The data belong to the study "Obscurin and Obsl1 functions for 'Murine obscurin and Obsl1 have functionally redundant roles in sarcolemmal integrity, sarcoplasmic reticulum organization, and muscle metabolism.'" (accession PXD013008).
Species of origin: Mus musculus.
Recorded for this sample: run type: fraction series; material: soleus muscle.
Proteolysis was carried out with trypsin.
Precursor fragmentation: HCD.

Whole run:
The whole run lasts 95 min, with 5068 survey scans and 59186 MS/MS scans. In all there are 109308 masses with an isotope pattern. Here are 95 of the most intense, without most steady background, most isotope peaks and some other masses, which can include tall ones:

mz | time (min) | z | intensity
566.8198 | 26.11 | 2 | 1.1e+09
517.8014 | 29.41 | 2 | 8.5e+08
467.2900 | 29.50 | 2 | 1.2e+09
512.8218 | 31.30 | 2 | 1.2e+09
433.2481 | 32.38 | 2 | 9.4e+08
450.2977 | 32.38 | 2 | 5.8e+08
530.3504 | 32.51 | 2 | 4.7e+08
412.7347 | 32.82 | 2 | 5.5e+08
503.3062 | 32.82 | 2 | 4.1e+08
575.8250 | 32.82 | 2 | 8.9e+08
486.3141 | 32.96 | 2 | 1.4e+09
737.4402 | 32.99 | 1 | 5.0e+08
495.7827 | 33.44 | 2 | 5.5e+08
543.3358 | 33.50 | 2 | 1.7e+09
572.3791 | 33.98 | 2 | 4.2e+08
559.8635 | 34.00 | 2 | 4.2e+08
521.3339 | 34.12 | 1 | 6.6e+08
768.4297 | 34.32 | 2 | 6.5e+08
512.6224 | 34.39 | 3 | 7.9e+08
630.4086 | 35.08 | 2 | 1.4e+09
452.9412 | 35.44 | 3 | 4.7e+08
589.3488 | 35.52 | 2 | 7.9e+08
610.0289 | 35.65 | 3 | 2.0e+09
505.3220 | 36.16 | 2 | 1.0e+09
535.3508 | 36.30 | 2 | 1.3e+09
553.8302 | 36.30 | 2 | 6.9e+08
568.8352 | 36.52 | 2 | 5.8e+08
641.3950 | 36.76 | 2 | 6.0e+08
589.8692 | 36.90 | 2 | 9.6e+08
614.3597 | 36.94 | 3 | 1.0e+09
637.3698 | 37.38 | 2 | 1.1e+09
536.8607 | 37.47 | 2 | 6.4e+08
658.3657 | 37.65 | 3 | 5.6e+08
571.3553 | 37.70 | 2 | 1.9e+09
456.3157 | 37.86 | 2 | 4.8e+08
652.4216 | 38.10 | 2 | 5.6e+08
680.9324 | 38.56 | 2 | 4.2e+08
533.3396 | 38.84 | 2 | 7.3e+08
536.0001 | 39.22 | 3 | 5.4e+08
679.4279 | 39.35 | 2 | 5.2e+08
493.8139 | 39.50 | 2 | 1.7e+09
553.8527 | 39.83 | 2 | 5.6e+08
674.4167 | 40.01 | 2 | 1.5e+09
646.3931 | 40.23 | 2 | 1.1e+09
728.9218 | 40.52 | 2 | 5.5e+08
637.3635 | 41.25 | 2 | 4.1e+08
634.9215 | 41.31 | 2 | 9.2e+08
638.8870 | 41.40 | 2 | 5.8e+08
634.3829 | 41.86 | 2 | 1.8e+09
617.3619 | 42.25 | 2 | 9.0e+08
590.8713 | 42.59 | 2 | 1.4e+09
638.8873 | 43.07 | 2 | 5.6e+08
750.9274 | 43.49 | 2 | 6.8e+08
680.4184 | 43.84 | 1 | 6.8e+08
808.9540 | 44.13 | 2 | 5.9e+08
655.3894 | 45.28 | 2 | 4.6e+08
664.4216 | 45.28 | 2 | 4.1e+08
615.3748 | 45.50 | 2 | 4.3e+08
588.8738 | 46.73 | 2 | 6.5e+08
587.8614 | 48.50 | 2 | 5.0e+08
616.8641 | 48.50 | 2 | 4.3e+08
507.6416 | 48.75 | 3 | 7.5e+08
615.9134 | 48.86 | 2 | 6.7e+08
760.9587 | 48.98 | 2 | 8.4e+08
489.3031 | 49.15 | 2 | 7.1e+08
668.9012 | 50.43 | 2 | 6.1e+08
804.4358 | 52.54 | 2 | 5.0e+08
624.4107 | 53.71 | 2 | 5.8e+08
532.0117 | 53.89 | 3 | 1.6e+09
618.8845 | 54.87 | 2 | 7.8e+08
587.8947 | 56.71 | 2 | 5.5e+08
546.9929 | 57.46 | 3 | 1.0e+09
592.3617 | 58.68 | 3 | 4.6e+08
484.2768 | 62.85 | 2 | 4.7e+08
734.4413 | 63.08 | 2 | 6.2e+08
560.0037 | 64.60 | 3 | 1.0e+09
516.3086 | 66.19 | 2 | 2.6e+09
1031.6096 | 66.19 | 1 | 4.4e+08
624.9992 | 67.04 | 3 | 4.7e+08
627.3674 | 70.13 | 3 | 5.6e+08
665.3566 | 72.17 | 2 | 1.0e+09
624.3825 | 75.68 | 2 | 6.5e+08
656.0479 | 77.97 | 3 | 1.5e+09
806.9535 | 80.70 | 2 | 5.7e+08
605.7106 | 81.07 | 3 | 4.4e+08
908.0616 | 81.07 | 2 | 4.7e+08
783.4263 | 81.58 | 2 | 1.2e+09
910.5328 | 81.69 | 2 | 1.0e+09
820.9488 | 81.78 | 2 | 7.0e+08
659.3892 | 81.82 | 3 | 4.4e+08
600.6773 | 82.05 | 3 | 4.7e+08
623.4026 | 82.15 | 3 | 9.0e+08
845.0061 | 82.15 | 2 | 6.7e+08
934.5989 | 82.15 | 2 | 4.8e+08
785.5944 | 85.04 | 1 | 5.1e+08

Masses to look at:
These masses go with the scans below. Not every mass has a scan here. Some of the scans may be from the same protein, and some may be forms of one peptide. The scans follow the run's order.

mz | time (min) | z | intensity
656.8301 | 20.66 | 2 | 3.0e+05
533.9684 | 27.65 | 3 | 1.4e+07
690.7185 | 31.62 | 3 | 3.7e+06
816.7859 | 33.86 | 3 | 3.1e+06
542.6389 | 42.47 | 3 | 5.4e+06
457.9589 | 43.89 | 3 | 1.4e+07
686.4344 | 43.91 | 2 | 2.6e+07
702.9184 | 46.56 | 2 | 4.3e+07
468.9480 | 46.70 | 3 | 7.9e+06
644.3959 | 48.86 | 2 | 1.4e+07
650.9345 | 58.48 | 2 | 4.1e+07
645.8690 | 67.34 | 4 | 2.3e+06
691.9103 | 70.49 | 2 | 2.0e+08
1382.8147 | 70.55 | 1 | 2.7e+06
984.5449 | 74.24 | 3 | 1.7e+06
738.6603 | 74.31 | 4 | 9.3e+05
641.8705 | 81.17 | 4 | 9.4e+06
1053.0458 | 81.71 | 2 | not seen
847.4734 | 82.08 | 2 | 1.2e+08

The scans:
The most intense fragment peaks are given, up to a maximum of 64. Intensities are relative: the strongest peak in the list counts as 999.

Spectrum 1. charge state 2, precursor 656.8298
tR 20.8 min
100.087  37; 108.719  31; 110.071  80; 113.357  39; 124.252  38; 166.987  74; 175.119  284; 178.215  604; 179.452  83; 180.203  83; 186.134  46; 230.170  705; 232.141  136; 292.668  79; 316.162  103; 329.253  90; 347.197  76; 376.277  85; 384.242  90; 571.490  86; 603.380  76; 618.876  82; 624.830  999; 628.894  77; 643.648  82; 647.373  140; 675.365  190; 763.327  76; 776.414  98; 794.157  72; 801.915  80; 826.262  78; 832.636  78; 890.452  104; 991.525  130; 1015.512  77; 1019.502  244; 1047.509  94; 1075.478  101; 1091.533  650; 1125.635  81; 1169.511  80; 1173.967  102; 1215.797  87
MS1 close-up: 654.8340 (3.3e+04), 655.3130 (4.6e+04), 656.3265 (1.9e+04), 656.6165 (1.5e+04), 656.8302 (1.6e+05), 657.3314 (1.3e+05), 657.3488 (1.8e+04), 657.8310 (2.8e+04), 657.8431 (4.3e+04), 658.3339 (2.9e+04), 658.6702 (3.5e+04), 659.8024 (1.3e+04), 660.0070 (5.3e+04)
Rank 1: [TMT6plex]-PGSGFTNTM[Oxidation]R
Confidence in the match: 85%
Peak identities:
y1: 175.119
b2: 384.242
b5: 675.365
b6: 776.414
b7: 890.452
a5: 647.373
precursor-CH4SO(2+): 624.830
whole tag: 230.170

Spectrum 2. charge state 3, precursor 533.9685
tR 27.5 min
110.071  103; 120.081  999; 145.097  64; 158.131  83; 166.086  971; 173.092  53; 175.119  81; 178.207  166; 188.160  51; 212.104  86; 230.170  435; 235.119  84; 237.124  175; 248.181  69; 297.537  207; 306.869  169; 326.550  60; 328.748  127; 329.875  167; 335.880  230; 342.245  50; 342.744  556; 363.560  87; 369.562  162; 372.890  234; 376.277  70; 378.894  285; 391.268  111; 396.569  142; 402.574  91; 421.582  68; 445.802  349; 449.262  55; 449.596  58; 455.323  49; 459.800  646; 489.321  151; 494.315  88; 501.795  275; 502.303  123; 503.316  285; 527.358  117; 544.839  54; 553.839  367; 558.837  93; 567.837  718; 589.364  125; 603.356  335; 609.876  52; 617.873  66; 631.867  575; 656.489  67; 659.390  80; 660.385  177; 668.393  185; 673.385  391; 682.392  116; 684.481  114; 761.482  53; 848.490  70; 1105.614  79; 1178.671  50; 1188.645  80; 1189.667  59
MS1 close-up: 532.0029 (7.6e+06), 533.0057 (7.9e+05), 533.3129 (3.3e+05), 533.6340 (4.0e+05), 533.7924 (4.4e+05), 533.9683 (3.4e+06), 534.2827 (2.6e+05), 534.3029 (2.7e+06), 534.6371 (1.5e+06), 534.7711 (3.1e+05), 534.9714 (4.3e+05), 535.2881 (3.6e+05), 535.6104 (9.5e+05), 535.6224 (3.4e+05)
Rank 1: [TMT6plex]-PK[TMT6plex]PHSEAGTAF
Confidence in the match: 99%
Peak identities:
y1: 166.086
y2: 237.124
b2: 684.481
b2(2+): 342.744
b3(2+): 391.268
b4(2+): 459.800
b5(2+): 503.316
b6(2+): 567.837
b7(2+): 603.356
b8(2+): 631.867
b9(2+): 682.392
b5-H2O(2+): 494.315
b6-H2O(2+): 558.837
b9-H2O(2+): 673.385
a2: 656.489
int. TA-CO: 145.097
int. TA: 173.092
int. PH: 235.119
H immonium: 110.071
F immonium: 120.081
whole tag: 230.170

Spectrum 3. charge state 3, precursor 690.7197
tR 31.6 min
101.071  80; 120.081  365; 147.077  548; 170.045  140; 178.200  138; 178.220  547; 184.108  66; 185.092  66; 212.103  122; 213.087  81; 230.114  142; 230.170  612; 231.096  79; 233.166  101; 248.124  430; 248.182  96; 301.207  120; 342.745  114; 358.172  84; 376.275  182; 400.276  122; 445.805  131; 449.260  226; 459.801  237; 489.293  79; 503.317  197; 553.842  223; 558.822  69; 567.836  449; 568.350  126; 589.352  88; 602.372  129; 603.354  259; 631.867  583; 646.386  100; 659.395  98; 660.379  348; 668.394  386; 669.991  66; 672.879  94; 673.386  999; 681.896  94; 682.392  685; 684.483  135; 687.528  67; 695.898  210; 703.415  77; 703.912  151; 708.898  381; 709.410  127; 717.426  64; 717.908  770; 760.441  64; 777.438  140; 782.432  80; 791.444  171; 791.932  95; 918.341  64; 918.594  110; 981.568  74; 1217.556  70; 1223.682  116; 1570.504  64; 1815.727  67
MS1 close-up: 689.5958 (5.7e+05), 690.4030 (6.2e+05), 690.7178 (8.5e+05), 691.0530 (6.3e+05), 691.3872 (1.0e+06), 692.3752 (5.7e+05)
Compared with scan 2, this peptide measures about 470.25 Da heavier. Shared peaks include that scan's b2, b2(2+), b4(2+), b5(2+), b6(2+), b7(2+), b8(2+) and b9(2+).
Rank 1: [TMT6plex]-PK[TMT6plex]PHSEAGTAFIQTQ
Confidence in the match: 99%
Peak identities:
y1: 147.077
y2: 248.124
b2: 684.483
b2(2+): 342.745
b4: 918.594
b4(2+): 459.801
b5(2+): 503.317
b6(2+): 567.836
b7(2+): 603.354
b8(2+): 631.867
b9(2+): 682.392
b10(2+): 717.908
b11(2+): 791.444
y2-H2O: 230.114
y2-NH3: 231.096
y3-H2O: 358.172
b9-H2O(2+): 673.386
b10-H2O(2+): 708.898
b11-H2O(2+): 782.432
Q immonium: 101.071
F immonium: 120.081
whole tag: 230.170

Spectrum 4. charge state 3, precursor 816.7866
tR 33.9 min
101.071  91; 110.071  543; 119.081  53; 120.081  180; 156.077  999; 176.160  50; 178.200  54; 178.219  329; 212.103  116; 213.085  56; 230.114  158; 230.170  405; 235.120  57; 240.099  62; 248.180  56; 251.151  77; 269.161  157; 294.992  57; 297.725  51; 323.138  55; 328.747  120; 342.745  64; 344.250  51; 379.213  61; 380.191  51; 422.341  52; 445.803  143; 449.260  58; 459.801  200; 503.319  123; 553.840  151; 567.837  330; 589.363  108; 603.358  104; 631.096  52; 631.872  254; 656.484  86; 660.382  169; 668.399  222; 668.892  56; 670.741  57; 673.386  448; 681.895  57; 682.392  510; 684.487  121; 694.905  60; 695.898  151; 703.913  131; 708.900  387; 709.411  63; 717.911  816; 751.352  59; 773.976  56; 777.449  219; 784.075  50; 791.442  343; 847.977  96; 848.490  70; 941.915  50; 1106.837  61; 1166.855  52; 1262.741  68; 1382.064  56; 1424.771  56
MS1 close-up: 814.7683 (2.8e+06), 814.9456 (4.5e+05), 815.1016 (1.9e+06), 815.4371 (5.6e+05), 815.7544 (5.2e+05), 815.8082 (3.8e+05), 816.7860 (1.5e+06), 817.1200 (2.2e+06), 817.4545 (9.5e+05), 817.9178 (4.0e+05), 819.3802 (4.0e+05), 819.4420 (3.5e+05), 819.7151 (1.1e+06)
Against scan 3, the neutral mass is about 378.20 Da heavier. Recurring here: scan 3's b4(2+), b5(2+), b6(2+), b7(2+), b8(2+), b9(2+), b10(2+) and b11(2+).
Rank 1: [TMT6plex]-PK[TMT6plex]PHSEAGTAFIQTQQLH
Confidence in the match: 99%
Peak identities:
y1: 156.077
y2: 269.161
b2: 684.487
b2(2+): 342.745
b4(2+): 459.801
b5(2+): 503.319
b6(2+): 567.837
b7(2+): 603.358
b8: 1262.741
b8(2+): 631.872
b9(2+): 682.392
b10(2+): 717.911
b11(2+): 791.442
b12(2+): 847.977
y2-H2O: 251.151
y3-NH3: 380.191
b9-H2O(2+): 673.386
b10-H2O(2+): 708.900
a2: 656.484
int. QT-H2O: 212.103
int. QT: 230.114
int. PH: 235.120
Q immonium: 101.071
H immonium: 110.071
F immonium: 120.081
whole tag: 230.170

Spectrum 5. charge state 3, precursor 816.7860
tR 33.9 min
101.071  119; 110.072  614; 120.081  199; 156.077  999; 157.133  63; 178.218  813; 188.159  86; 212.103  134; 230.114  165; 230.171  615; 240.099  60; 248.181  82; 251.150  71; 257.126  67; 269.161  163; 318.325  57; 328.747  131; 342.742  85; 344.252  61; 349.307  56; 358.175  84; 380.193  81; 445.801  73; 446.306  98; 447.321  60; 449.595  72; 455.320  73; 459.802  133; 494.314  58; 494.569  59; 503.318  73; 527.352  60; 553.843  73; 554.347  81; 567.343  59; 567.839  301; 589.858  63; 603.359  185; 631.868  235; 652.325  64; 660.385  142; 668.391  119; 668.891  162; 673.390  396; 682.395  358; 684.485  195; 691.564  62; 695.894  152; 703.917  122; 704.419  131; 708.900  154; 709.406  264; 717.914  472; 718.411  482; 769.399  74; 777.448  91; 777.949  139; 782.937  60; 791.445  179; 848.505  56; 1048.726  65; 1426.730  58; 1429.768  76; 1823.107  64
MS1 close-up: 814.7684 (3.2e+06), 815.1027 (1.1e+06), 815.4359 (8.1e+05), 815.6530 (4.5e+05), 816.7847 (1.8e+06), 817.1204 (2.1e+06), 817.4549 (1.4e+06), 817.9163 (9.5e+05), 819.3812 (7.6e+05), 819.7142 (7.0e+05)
Same precursor as scan 4 and at about the same time. Shared peaks include that scan's b6(2+), b7(2+), b8(2+), b9(2+), b10(2+), b11(2+), y1 and y2.
Rank 1: [TMT6plex]-PK[TMT6plex]PHSEAGTAFIQTQQLH
Confidence in the match: 99%
Peak identities:
y1: 156.077
y2: 269.161
b2: 684.485
b2(2+): 342.742
b4(2+): 459.802
b5(2+): 503.318
b6(2+): 567.839
b7(2+): 603.359
b8(2+): 631.868
b9(2+): 682.395
b10(2+): 717.914
b11(2+): 791.445
y2-H2O: 251.150
y3-NH3: 380.193
b5-H2O(2+): 494.314
b9-H2O(2+): 673.390
b10-H2O(2+): 708.900
b11-NH3(2+): 782.937
int. QT-H2O: 212.103
int. QT: 230.114
int. QQ: 257.126
int. QTQ: 358.175
int. K[TMT6plex]P: 455.320
Q immonium: 101.071
H immonium: 110.072
F immonium: 120.081
whole tag: 230.171
b10-H2O(2+) iso1: 709.406
b10(2+) iso1: 718.411

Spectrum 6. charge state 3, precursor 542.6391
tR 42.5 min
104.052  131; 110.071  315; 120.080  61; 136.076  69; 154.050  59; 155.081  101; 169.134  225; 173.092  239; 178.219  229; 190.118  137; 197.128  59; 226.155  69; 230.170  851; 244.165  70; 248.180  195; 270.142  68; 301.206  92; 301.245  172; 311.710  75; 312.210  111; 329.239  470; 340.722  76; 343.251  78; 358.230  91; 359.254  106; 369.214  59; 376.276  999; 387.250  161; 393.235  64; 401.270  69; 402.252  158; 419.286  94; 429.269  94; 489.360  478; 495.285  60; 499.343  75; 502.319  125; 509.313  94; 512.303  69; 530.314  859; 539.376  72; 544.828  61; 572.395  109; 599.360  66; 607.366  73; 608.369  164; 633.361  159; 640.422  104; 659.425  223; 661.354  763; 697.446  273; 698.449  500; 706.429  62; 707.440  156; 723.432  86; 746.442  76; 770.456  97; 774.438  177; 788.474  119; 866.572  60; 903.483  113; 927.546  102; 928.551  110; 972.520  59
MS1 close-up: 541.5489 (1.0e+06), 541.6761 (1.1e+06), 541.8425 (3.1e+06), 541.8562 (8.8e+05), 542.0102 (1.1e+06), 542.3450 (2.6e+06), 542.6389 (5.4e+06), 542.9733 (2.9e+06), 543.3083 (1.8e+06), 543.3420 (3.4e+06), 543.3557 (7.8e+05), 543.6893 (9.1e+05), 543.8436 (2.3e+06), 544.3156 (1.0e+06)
Rank 1: [TMT6plex]-ATQMLESM[Oxidation]IK[TMT6plex]
Confidence in the match: 99%
Peak identities:
y1: 376.276
y2: 489.360
y4: 723.432
b1: 301.206
b2: 402.252
b3: 530.314
b4: 661.354
b5: 774.438
b6: 903.483
y3-CH4SO: 572.395
y4-CH4SO: 659.425
y5-CH4SO: 788.474
b3-H2O: 512.303
a3: 502.319
a4: 633.361
a5: 746.442
M immonium: 104.052
whole tag: 230.170

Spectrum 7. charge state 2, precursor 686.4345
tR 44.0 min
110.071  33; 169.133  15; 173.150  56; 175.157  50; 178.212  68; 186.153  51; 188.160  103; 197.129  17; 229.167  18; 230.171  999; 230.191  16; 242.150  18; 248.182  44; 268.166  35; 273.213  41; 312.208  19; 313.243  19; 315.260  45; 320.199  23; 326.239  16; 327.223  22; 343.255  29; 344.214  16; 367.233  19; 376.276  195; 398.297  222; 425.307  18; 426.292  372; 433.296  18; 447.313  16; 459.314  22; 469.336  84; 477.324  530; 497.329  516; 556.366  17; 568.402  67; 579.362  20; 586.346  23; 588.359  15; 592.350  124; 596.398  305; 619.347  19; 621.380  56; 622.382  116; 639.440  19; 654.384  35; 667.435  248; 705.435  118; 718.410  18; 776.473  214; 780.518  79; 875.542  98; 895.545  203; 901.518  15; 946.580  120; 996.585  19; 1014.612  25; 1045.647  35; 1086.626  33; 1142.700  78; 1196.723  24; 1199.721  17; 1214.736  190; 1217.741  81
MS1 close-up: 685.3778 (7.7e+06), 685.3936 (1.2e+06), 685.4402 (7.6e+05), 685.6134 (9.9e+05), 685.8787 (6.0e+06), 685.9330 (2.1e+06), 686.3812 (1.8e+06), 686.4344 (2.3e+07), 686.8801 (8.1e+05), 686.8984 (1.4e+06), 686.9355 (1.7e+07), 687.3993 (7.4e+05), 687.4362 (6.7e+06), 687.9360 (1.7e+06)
Rank 1: [TMT6plex]-PVAVALDTK[TMT6plex]
Confidence in the match: 99%
Peak identities:
y1: 376.276
y2: 477.324
y3: 592.350
y4: 705.435
y5: 776.473
y6: 875.542
y7: 946.580
y8: 1045.647
b1: 327.223
b2: 426.292
b3: 497.329
b4: 596.398
b5: 667.435
b6: 780.518
b7: 895.545
b8: 996.585
y2-H2O: 459.314
y4-H2O(2+): 344.214
a2: 398.297
a3: 469.336
a4: 568.402
a5: 639.440
int. AVA: 242.150
whole tag: 230.171

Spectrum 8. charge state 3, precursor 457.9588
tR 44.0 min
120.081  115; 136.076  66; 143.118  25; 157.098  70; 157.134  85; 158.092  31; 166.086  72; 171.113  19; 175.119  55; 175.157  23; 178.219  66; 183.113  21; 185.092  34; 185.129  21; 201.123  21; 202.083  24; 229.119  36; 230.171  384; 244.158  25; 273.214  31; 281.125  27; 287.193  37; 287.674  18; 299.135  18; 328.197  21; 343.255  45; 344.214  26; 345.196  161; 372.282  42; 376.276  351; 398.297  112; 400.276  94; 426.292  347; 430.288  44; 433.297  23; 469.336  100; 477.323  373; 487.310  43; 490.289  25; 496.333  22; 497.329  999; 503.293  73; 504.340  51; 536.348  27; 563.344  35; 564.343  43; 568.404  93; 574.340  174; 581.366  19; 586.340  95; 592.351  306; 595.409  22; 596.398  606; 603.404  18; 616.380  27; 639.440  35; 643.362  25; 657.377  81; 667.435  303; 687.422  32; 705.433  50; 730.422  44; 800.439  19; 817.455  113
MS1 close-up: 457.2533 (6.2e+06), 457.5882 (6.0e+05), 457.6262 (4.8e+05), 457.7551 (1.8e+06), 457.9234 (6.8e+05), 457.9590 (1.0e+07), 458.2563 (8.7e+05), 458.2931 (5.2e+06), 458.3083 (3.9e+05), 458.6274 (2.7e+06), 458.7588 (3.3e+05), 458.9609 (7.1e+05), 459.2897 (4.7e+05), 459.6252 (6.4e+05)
Same neutral mass as scan 7, in a different charge state and at about the same time. Shared peaks include that scan's b2, b3, b4, b5, y1, y2, y3 and y4.
Rank 1: [TMT6plex]-PVAVALDTK[TMT6plex]
Confidence in the match: 99%
Peak identities:
y1: 376.276
y2: 477.323
y3: 592.351
y4: 705.433
b2: 426.292
b3: 497.329
b4: 596.398
b5: 667.435
y3-H2O: 574.340
y3-H2O(2+): 287.674
y4-H2O: 687.422
y4-H2O(2+): 344.214
a2: 398.297
a3: 469.336
a4: 568.404
a5: 639.440
int. VA-CO: 143.118
int. AL-CO: 157.134
int. VA: 171.113
int. AL: 185.129
int. LD-CO: 201.123
int. LD: 229.119
whole tag: 230.171

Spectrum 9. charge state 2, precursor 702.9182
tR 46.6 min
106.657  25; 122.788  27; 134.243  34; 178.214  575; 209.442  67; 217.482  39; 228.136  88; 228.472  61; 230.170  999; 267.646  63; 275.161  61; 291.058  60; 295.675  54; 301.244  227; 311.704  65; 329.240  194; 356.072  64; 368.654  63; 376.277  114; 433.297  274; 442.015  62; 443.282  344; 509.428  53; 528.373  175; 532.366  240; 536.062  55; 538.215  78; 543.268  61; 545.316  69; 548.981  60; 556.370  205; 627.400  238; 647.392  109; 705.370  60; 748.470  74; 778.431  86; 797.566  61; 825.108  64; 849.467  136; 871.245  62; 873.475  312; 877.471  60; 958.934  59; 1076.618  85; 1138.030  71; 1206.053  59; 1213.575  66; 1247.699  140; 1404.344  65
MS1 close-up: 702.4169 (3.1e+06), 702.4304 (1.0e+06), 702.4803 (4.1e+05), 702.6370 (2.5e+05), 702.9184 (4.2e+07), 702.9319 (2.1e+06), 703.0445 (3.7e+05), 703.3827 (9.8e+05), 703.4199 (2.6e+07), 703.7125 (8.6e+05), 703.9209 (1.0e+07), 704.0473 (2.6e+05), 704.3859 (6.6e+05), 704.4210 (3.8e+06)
Rank 1: [TMT6plex]-VNLAMDVGK[TMT6plex]
Confidence in the match: 99%
Peak identities:
y1: 376.277
y2: 433.297
y3: 532.366
y4: 647.392
y5: 778.431
y6: 849.467
y8: 1076.618
b1: 329.240
b2: 443.282
b3: 556.370
b4: 627.400
b6: 873.475
a1: 301.244
a3: 528.373
int. NL: 228.136
whole tag: 230.170

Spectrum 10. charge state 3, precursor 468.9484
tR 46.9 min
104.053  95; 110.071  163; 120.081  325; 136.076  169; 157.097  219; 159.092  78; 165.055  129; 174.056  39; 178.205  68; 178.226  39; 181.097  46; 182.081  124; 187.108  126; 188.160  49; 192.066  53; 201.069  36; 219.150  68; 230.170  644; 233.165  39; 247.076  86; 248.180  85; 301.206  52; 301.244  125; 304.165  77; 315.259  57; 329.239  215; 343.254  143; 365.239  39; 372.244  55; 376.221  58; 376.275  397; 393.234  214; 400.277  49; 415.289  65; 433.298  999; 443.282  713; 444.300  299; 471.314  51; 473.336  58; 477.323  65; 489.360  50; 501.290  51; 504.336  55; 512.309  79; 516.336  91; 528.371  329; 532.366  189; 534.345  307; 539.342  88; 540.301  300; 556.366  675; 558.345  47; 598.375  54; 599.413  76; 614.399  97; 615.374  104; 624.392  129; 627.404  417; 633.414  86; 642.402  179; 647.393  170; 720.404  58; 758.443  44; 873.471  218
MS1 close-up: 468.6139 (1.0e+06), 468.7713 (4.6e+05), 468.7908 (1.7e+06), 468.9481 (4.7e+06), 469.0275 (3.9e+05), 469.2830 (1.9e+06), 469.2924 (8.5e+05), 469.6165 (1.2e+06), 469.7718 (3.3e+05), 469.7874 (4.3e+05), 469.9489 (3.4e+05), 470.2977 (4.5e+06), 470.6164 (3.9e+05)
The same neutral mass as scan 9, at another charge and at about the same time. Shared peaks include that scan's b2, b3, b4, b6, y1, y2, y3 and y4.
Rank 1: [TMT6plex]-VNLAMDVGK[TMT6plex]
Confidence in the match: 99%
Peak identities:
y1: 376.275
y2: 433.298
y3: 532.366
y4: 647.393
b1: 329.239
b2: 443.282
b3: 556.366
b4: 627.404
b5: 758.443
b6: 873.471
b3-NH3: 539.342
a1: 301.244
a2: 415.289
a3: 528.371
int. VG: 157.097
int. MD: 247.076
M immonium: 104.053
whole tag: 230.170

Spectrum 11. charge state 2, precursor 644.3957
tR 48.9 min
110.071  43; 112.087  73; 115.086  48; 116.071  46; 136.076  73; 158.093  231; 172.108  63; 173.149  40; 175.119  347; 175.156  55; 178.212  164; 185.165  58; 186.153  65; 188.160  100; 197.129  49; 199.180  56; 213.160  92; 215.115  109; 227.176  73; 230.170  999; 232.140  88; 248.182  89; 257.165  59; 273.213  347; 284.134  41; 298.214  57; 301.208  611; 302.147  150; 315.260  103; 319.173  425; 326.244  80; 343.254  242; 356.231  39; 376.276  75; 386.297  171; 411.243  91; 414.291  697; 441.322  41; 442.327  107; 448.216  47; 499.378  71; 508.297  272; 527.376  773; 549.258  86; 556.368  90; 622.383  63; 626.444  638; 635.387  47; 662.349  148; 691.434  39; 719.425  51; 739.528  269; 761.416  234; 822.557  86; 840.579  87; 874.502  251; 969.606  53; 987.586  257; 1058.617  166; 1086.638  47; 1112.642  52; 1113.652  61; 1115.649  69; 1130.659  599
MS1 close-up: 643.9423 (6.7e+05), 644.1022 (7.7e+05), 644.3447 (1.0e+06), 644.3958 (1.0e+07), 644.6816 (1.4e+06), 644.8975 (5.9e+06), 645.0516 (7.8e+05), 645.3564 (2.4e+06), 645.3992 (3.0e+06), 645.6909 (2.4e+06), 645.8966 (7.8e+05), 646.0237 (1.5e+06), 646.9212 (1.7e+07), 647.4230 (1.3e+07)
Rank 1: [TMT6plex]-ALIVLTESGR
Confidence in the match: 99%
Peak identities:
y1: 175.119
y2: 232.140
y3: 319.173
y4: 448.216
y5: 549.258
y6: 662.349
y7: 761.416
y8: 874.502
y9: 987.586
b1: 301.208
b2: 414.291
b3: 527.376
b4: 626.444
b5: 739.528
b6: 840.579
y1-NH3: 158.093
y2-NH3: 215.115
y3-NH3: 302.147
a1: 273.213
a2: 386.297
a3: 499.378
precursor-H2O(2+): 635.387
int. IV-CO: 185.165
int. LI-CO: 199.180
int. IV: 213.160
int. LI: 227.176
int. LIV: 326.244
R-NH3 immonium: 112.087
whole tag: 230.170

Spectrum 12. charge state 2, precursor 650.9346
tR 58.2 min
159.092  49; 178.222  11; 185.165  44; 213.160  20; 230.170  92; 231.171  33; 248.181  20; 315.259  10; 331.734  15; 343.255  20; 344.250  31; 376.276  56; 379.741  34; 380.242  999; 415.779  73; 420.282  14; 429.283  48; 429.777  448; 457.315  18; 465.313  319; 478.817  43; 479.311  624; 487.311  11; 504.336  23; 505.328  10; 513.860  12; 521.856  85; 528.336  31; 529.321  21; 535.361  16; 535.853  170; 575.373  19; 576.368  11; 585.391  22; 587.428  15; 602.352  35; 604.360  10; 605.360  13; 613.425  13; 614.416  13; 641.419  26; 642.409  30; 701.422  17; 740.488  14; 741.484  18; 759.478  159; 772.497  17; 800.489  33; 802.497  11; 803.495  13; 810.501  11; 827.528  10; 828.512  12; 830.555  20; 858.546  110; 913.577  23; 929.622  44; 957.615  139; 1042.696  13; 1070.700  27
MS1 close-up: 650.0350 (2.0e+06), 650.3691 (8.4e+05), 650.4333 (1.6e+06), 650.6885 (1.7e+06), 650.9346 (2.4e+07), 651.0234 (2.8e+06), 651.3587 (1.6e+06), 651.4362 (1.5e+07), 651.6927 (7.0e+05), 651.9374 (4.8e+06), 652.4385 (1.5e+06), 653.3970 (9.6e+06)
Rank 1: [TMT6plex]-K[TMT6plex]GDVVIVL
Confidence in the match: 98%
Peak identities:
y2: 231.171
b1: 587.428
b3: 759.478
b4: 858.546
b4(2+): 429.777
b5: 957.615
b5(2+): 479.311
b6: 1070.700
b6(2+): 535.853
b7(2+): 585.391
y2-H2O: 213.160
a4: 830.555
a5: 929.622
whole tag: 230.170

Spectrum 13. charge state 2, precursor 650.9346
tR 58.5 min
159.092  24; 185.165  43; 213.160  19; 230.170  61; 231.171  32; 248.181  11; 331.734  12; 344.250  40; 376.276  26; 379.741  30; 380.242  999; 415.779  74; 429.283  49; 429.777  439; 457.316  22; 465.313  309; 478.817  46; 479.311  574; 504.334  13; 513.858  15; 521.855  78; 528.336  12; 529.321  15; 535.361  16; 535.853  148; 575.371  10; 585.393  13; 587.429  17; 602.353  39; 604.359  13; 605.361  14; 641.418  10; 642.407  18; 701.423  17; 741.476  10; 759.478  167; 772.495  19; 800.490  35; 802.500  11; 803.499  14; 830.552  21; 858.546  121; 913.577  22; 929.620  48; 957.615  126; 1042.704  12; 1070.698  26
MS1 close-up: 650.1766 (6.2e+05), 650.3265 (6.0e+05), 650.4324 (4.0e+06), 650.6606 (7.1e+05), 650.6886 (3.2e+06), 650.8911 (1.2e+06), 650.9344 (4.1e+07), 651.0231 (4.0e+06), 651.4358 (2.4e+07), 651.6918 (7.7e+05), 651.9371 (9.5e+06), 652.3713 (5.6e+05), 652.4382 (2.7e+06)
Same precursor as scan 12 and at about the same time. Recurring here: that scan's b4, b4(2+), b5, b5(2+), b6, b6(2+), b7(2+) and y2.
Rank 1: [TMT6plex]-K[TMT6plex]GDVVIVL
Confidence in the match: 99%
Peak identities:
y2: 231.171
b1: 587.429
b3: 759.478
b4: 858.546
b4(2+): 429.777
b5: 957.615
b5(2+): 479.311
b6: 1070.698
b6(2+): 535.853
b7(2+): 585.393
y2-H2O: 213.160
a4: 830.552
a5: 929.620
a6: 1042.704
whole tag: 230.170

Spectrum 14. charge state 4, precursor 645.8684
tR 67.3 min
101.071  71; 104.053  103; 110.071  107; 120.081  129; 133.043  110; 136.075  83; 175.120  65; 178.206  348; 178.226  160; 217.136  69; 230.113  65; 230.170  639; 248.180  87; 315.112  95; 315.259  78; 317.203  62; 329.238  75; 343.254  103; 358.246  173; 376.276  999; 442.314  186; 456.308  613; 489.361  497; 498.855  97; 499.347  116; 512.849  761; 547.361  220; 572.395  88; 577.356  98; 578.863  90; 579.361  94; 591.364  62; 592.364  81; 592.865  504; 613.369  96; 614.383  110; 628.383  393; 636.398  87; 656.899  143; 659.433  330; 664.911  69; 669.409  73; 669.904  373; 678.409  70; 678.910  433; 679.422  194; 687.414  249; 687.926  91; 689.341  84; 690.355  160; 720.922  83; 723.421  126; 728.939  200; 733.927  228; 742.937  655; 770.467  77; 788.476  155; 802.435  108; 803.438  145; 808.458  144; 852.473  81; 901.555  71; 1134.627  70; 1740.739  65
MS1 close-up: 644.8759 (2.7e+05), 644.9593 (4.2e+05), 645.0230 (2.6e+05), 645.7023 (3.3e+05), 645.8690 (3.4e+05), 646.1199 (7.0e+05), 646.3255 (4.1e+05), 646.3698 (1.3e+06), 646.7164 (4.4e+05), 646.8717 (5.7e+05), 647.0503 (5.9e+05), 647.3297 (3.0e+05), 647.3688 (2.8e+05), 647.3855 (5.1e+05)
Compared with scan 6, this peptide measures about 954.55 Da heavier. Shared peaks include scan 6's y1, y2 and y4.
Rank 1: [TMT6plex]-AGK[TMT6plex]PVIC[Carbamidomethyl]ATQMLESM[Oxidation]IK[TMT6plex]
Confidence in the match: 99%
Peak identities:
y1: 376.276
y2: 489.361
y3: 636.398
y4: 723.421
y5: 852.473
b3(2+): 358.246
b5(2+): 456.308
b6(2+): 512.849
b7(2+): 592.865
b8(2+): 628.383
b9(2+): 678.910
b10(2+): 742.937
b11(2+): 808.458
y3-CH4SO: 572.395
y4-CH4SO: 659.433
y5-CH4SO: 788.476
y6-CH4SO: 901.555
y10-NH3(2+): 690.355
b9-H2O(2+): 669.904
b10-H2O(2+): 733.927
int. TQ: 230.113
Q immonium: 101.071
M immonium: 104.053
C(cam) immonium: 133.043
whole tag: 230.170

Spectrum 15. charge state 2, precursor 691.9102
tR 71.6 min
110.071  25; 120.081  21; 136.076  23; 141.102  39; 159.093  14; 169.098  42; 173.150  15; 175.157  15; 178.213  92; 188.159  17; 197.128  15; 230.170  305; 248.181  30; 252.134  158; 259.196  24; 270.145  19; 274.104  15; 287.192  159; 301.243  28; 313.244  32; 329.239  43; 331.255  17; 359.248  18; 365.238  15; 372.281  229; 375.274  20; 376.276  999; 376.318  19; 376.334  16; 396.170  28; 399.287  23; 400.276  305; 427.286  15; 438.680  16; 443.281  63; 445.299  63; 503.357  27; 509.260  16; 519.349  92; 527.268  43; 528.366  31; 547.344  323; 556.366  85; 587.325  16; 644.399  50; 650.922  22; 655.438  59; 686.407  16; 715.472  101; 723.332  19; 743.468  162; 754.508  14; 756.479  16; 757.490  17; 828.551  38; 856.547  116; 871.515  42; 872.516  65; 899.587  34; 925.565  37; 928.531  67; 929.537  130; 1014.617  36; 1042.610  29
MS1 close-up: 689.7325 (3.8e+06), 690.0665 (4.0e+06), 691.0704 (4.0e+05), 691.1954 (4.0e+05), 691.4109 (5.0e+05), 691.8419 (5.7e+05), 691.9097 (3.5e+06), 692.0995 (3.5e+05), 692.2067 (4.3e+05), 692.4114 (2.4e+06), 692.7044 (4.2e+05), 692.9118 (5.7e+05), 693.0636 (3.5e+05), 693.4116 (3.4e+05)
Rank 1: [TMT6plex]-GIFPVLC[Trioxidation]K[TMT6plex]
Confidence in the match: 90%
Peak identities:
y1: 376.276
y2: 527.268
b1: 287.192
b2: 400.276
b3: 547.344
b4: 644.399
b5: 743.468
b6: 856.547
y1-NH3: 359.248
y2-H2O: 509.260
a1: 259.196
a2: 372.281
a3: 519.349
a5: 715.472
a6: 828.551
int. PV: 197.128
F immonium: 120.081
whole tag: 230.170

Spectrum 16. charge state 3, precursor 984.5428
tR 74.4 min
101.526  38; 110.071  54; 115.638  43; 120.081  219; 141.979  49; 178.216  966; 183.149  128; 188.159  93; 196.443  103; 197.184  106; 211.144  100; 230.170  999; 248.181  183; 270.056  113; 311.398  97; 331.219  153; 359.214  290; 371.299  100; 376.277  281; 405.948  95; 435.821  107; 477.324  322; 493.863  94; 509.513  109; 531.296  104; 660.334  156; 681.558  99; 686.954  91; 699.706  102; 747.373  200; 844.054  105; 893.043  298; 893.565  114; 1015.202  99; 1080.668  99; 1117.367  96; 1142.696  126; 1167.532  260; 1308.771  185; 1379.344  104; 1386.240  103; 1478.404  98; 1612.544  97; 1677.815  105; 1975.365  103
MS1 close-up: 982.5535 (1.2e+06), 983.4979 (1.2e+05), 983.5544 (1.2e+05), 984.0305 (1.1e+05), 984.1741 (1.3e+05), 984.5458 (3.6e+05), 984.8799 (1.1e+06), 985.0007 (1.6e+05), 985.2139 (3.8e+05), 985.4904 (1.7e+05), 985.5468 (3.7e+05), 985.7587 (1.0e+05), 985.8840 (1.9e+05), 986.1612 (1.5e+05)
Rank 1: [TMT6plex]-EATESFASDPILYRPVAVALDTK[TMT6plex]
Confidence in the match: 90%
Peak identities:
y1: 376.277
y2: 477.324
y9: 1142.696
y14(2+): 893.043
b1: 359.214
b3: 531.296
b4: 660.334
b5: 747.373
b9: 1167.532
a1: 331.219
F immonium: 120.081
whole tag: 230.170

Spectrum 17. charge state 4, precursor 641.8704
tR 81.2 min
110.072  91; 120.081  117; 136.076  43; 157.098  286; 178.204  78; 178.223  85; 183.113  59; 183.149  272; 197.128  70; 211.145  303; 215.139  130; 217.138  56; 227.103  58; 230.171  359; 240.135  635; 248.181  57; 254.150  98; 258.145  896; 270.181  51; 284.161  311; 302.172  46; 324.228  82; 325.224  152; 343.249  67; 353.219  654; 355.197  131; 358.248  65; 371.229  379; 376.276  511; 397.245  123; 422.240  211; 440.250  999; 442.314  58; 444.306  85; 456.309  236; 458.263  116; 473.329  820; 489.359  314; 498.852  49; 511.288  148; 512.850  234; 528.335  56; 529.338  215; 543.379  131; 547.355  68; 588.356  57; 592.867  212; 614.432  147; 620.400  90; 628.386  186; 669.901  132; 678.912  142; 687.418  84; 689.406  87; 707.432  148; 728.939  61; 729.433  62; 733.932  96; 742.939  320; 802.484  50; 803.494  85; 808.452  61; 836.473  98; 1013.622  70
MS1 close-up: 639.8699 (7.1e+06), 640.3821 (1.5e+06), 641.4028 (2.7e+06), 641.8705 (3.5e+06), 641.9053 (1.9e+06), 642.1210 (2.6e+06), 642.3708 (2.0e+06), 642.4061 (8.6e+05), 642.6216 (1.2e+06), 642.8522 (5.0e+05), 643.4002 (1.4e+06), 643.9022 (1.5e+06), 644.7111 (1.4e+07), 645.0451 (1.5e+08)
Relative to scan 14, this peptide measures about 15.99 Da lighter. The peaks in common include scan 14's b6(2+), b7(2+), b8(2+), b9(2+), b10(2+), b11(2+), y1 and y2. Moved by the same mass: that scan's y3 to 620.400, y4 to 707.432, y5 to 836.473.
Rank 1: [TMT6plex]-AGK[TMT6plex]PVIC[Carbamidomethyl]ATQMLESMIK[TMT6plex]
Confidence in the match: 99%
Peak identities:
y1: 376.276
y2: 489.359
y3: 620.400
y4: 707.432
y5: 836.473
b3(2+): 358.248
b5(2+): 456.309
b6(2+): 512.850
b7(2+): 592.867
b8(2+): 628.386
b9(2+): 678.912
b10(2+): 742.939
b11(2+): 808.452
b9-H2O(2+): 669.901
b10-H2O(2+): 733.932
whole tag: 230.171

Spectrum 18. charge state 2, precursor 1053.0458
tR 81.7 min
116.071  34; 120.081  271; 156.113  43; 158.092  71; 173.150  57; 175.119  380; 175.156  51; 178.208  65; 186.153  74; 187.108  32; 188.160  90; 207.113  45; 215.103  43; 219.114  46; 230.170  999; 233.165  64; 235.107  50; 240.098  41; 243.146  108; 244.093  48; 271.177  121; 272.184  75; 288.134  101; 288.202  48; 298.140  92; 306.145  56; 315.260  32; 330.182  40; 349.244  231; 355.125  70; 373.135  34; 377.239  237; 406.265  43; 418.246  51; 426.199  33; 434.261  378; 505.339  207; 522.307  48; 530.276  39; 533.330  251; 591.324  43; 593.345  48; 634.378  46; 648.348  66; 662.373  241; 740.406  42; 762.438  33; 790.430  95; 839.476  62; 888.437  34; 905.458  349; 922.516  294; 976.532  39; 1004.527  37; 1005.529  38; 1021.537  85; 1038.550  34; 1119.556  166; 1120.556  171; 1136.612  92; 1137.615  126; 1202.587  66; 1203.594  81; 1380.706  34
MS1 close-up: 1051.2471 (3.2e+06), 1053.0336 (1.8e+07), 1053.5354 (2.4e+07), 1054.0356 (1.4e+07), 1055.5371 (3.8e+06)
Rank 1: [TMT6plex]-FGVEQDVDM[Oxidation]VFASFIR
Confidence in the match: 90%
Peak identities:
y1: 175.119
y2: 288.202
y4: 522.307
y5: 593.345
y6: 740.406
y7: 839.476
b1: 377.239
b2: 434.261
b3: 533.330
b4: 662.373
b5: 790.430
b6: 905.458
b7: 1004.527
b8: 1119.556
y1-NH3: 158.092
y2-NH3: 271.177
y3-NH3: 418.246
y8-CH4SO: 922.516
y10-CH4SO: 1136.612
b6-NH3: 888.437
b9-CH4SO: 1202.587
a1: 349.244
a2: 406.265
a3: 505.339
a4: 634.378
a5: 762.438
a7: 976.532
int. DV-CO: 187.108
int. SF-CO: 207.113
int. DV: 215.103
int. FA: 219.114
int. SF: 235.107
int. QD: 244.093
int. FAS-H2O: 288.134
int. FAS: 306.145
int. EQD-H2O: 355.125
int. EQD: 373.135
F immonium: 120.081
whole tag: 230.170
b7 iso1: 1005.529
b8 iso1: 1120.556
y10-CH4SO iso1: 1137.615
b9-CH4SO iso1: 1203.594

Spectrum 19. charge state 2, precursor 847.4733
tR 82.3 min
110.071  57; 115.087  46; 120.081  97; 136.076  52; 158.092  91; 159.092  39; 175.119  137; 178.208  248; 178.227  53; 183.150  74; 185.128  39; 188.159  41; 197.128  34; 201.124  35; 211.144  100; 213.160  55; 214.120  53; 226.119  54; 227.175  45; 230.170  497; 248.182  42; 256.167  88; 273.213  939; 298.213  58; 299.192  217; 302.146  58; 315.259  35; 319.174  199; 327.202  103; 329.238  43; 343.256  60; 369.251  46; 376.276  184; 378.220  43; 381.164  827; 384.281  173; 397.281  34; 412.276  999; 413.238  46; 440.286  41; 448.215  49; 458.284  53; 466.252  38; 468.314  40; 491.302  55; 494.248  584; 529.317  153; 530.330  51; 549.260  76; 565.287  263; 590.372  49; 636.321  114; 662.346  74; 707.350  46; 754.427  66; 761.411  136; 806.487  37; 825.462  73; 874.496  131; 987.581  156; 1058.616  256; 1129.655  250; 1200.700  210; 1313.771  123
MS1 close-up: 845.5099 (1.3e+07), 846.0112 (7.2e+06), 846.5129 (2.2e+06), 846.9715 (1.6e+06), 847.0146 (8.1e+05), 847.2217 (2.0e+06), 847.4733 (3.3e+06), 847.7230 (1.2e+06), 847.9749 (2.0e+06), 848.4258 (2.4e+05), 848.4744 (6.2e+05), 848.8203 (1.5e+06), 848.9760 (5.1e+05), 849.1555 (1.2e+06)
Against scan 11, this peptide measures about 406.16 Da heavier. Shared peaks include scan 11's y1, y3, y4, y5, y6, y7, y8 and y9. Shifted by that mass: that scan's b1 to 707.350 (b5 here).
Rank 1: [TMT6plex]-C[Trioxidation]LAAALIVLTESGR
Confidence in the match: 90%
Peak identities:
y1: 175.119
y3: 319.174
y4: 448.215
y5: 549.260
y6: 662.346
y7: 761.411
y8: 874.496
y9: 987.581
y10: 1058.616
y11: 1129.655
y12: 1200.700
y13: 1313.771
b1: 381.164
b2: 494.248
b3: 565.287
b4: 636.321
b5: 707.350
y1-NH3: 158.092
y3-NH3: 302.146
a2: 466.252
int. LA: 185.128
int. IV: 213.160
int. AAA: 214.120
int. LI: 227.175
int. LAA: 256.167
int. ALI: 298.213
int. LAAA: 327.202
int. AALI: 369.251
int. ALIV: 397.281
whole tag: 230.170

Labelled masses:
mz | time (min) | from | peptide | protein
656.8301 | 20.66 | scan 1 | [TMT6plex]-PGSGFTNTM[Oxidation]R | Pkm
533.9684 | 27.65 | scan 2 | [TMT6plex]-PK[TMT6plex]PHSEAGTAF | Pkm
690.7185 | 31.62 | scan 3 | [TMT6plex]-PK[TMT6plex]PHSEAGTAFIQTQ | Pkm
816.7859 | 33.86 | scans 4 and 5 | [TMT6plex]-PK[TMT6plex]PHSEAGTAFIQTQQLH | Pkm
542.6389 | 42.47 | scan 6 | [TMT6plex]-ATQMLESM[Oxidation]IK[TMT6plex] | Pkm
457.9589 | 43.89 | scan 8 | [TMT6plex]-PVAVALDTK[TMT6plex] | Pkm
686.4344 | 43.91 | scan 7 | [TMT6plex]-PVAVALDTK[TMT6plex] | Pkm
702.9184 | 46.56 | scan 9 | [TMT6plex]-VNLAMDVGK[TMT6plex] | Pkm
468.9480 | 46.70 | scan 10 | [TMT6plex]-VNLAMDVGK[TMT6plex] | Pkm
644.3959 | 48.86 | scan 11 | [TMT6plex]-ALIVLTESGR | a variant or close relative of Pkm
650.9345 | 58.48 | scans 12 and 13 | [TMT6plex]-K[TMT6plex]GDVVIVL | Pkm
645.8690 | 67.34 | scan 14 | [TMT6plex]-AGK[TMT6plex]PVIC[Carbamidomethyl]ATQMLESM[Oxidation]IK[TMT6plex] | Pkm
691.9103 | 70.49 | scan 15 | [TMT6plex]-GIFPVLC[Trioxidation]K[TMT6plex] | Pkm
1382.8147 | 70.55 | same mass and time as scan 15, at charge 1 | [TMT6plex]-GIFPVLC[Trioxidation]K[TMT6plex] | Pkm
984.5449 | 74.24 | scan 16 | [TMT6plex]-EATESFASDPILYRPVAVALDTK[TMT6plex] | Pkm
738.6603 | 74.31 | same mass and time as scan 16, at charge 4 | [TMT6plex]-EATESFASDPILYRPVAVALDTK[TMT6plex] | Pkm
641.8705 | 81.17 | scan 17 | [TMT6plex]-AGK[TMT6plex]PVIC[Carbamidomethyl]ATQMLESMIK[TMT6plex] | Pkm
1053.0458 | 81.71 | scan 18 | [TMT6plex]-FGVEQDVDM[Oxidation]VFASFIR | Pkm
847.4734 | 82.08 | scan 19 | [TMT6plex]-C[Trioxidation]LAAALIVLTESGR | a variant or close relative of Pkm

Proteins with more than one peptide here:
- Scans 1, 2, 3, 4, 5, 6, 7, 8, 9, 10, 11, 12, 13, 14, 15, 16, 17, 18 and 19: 14 peptides of Pyruvate kinase PKM (Pkm, P52480) or of its close relatives.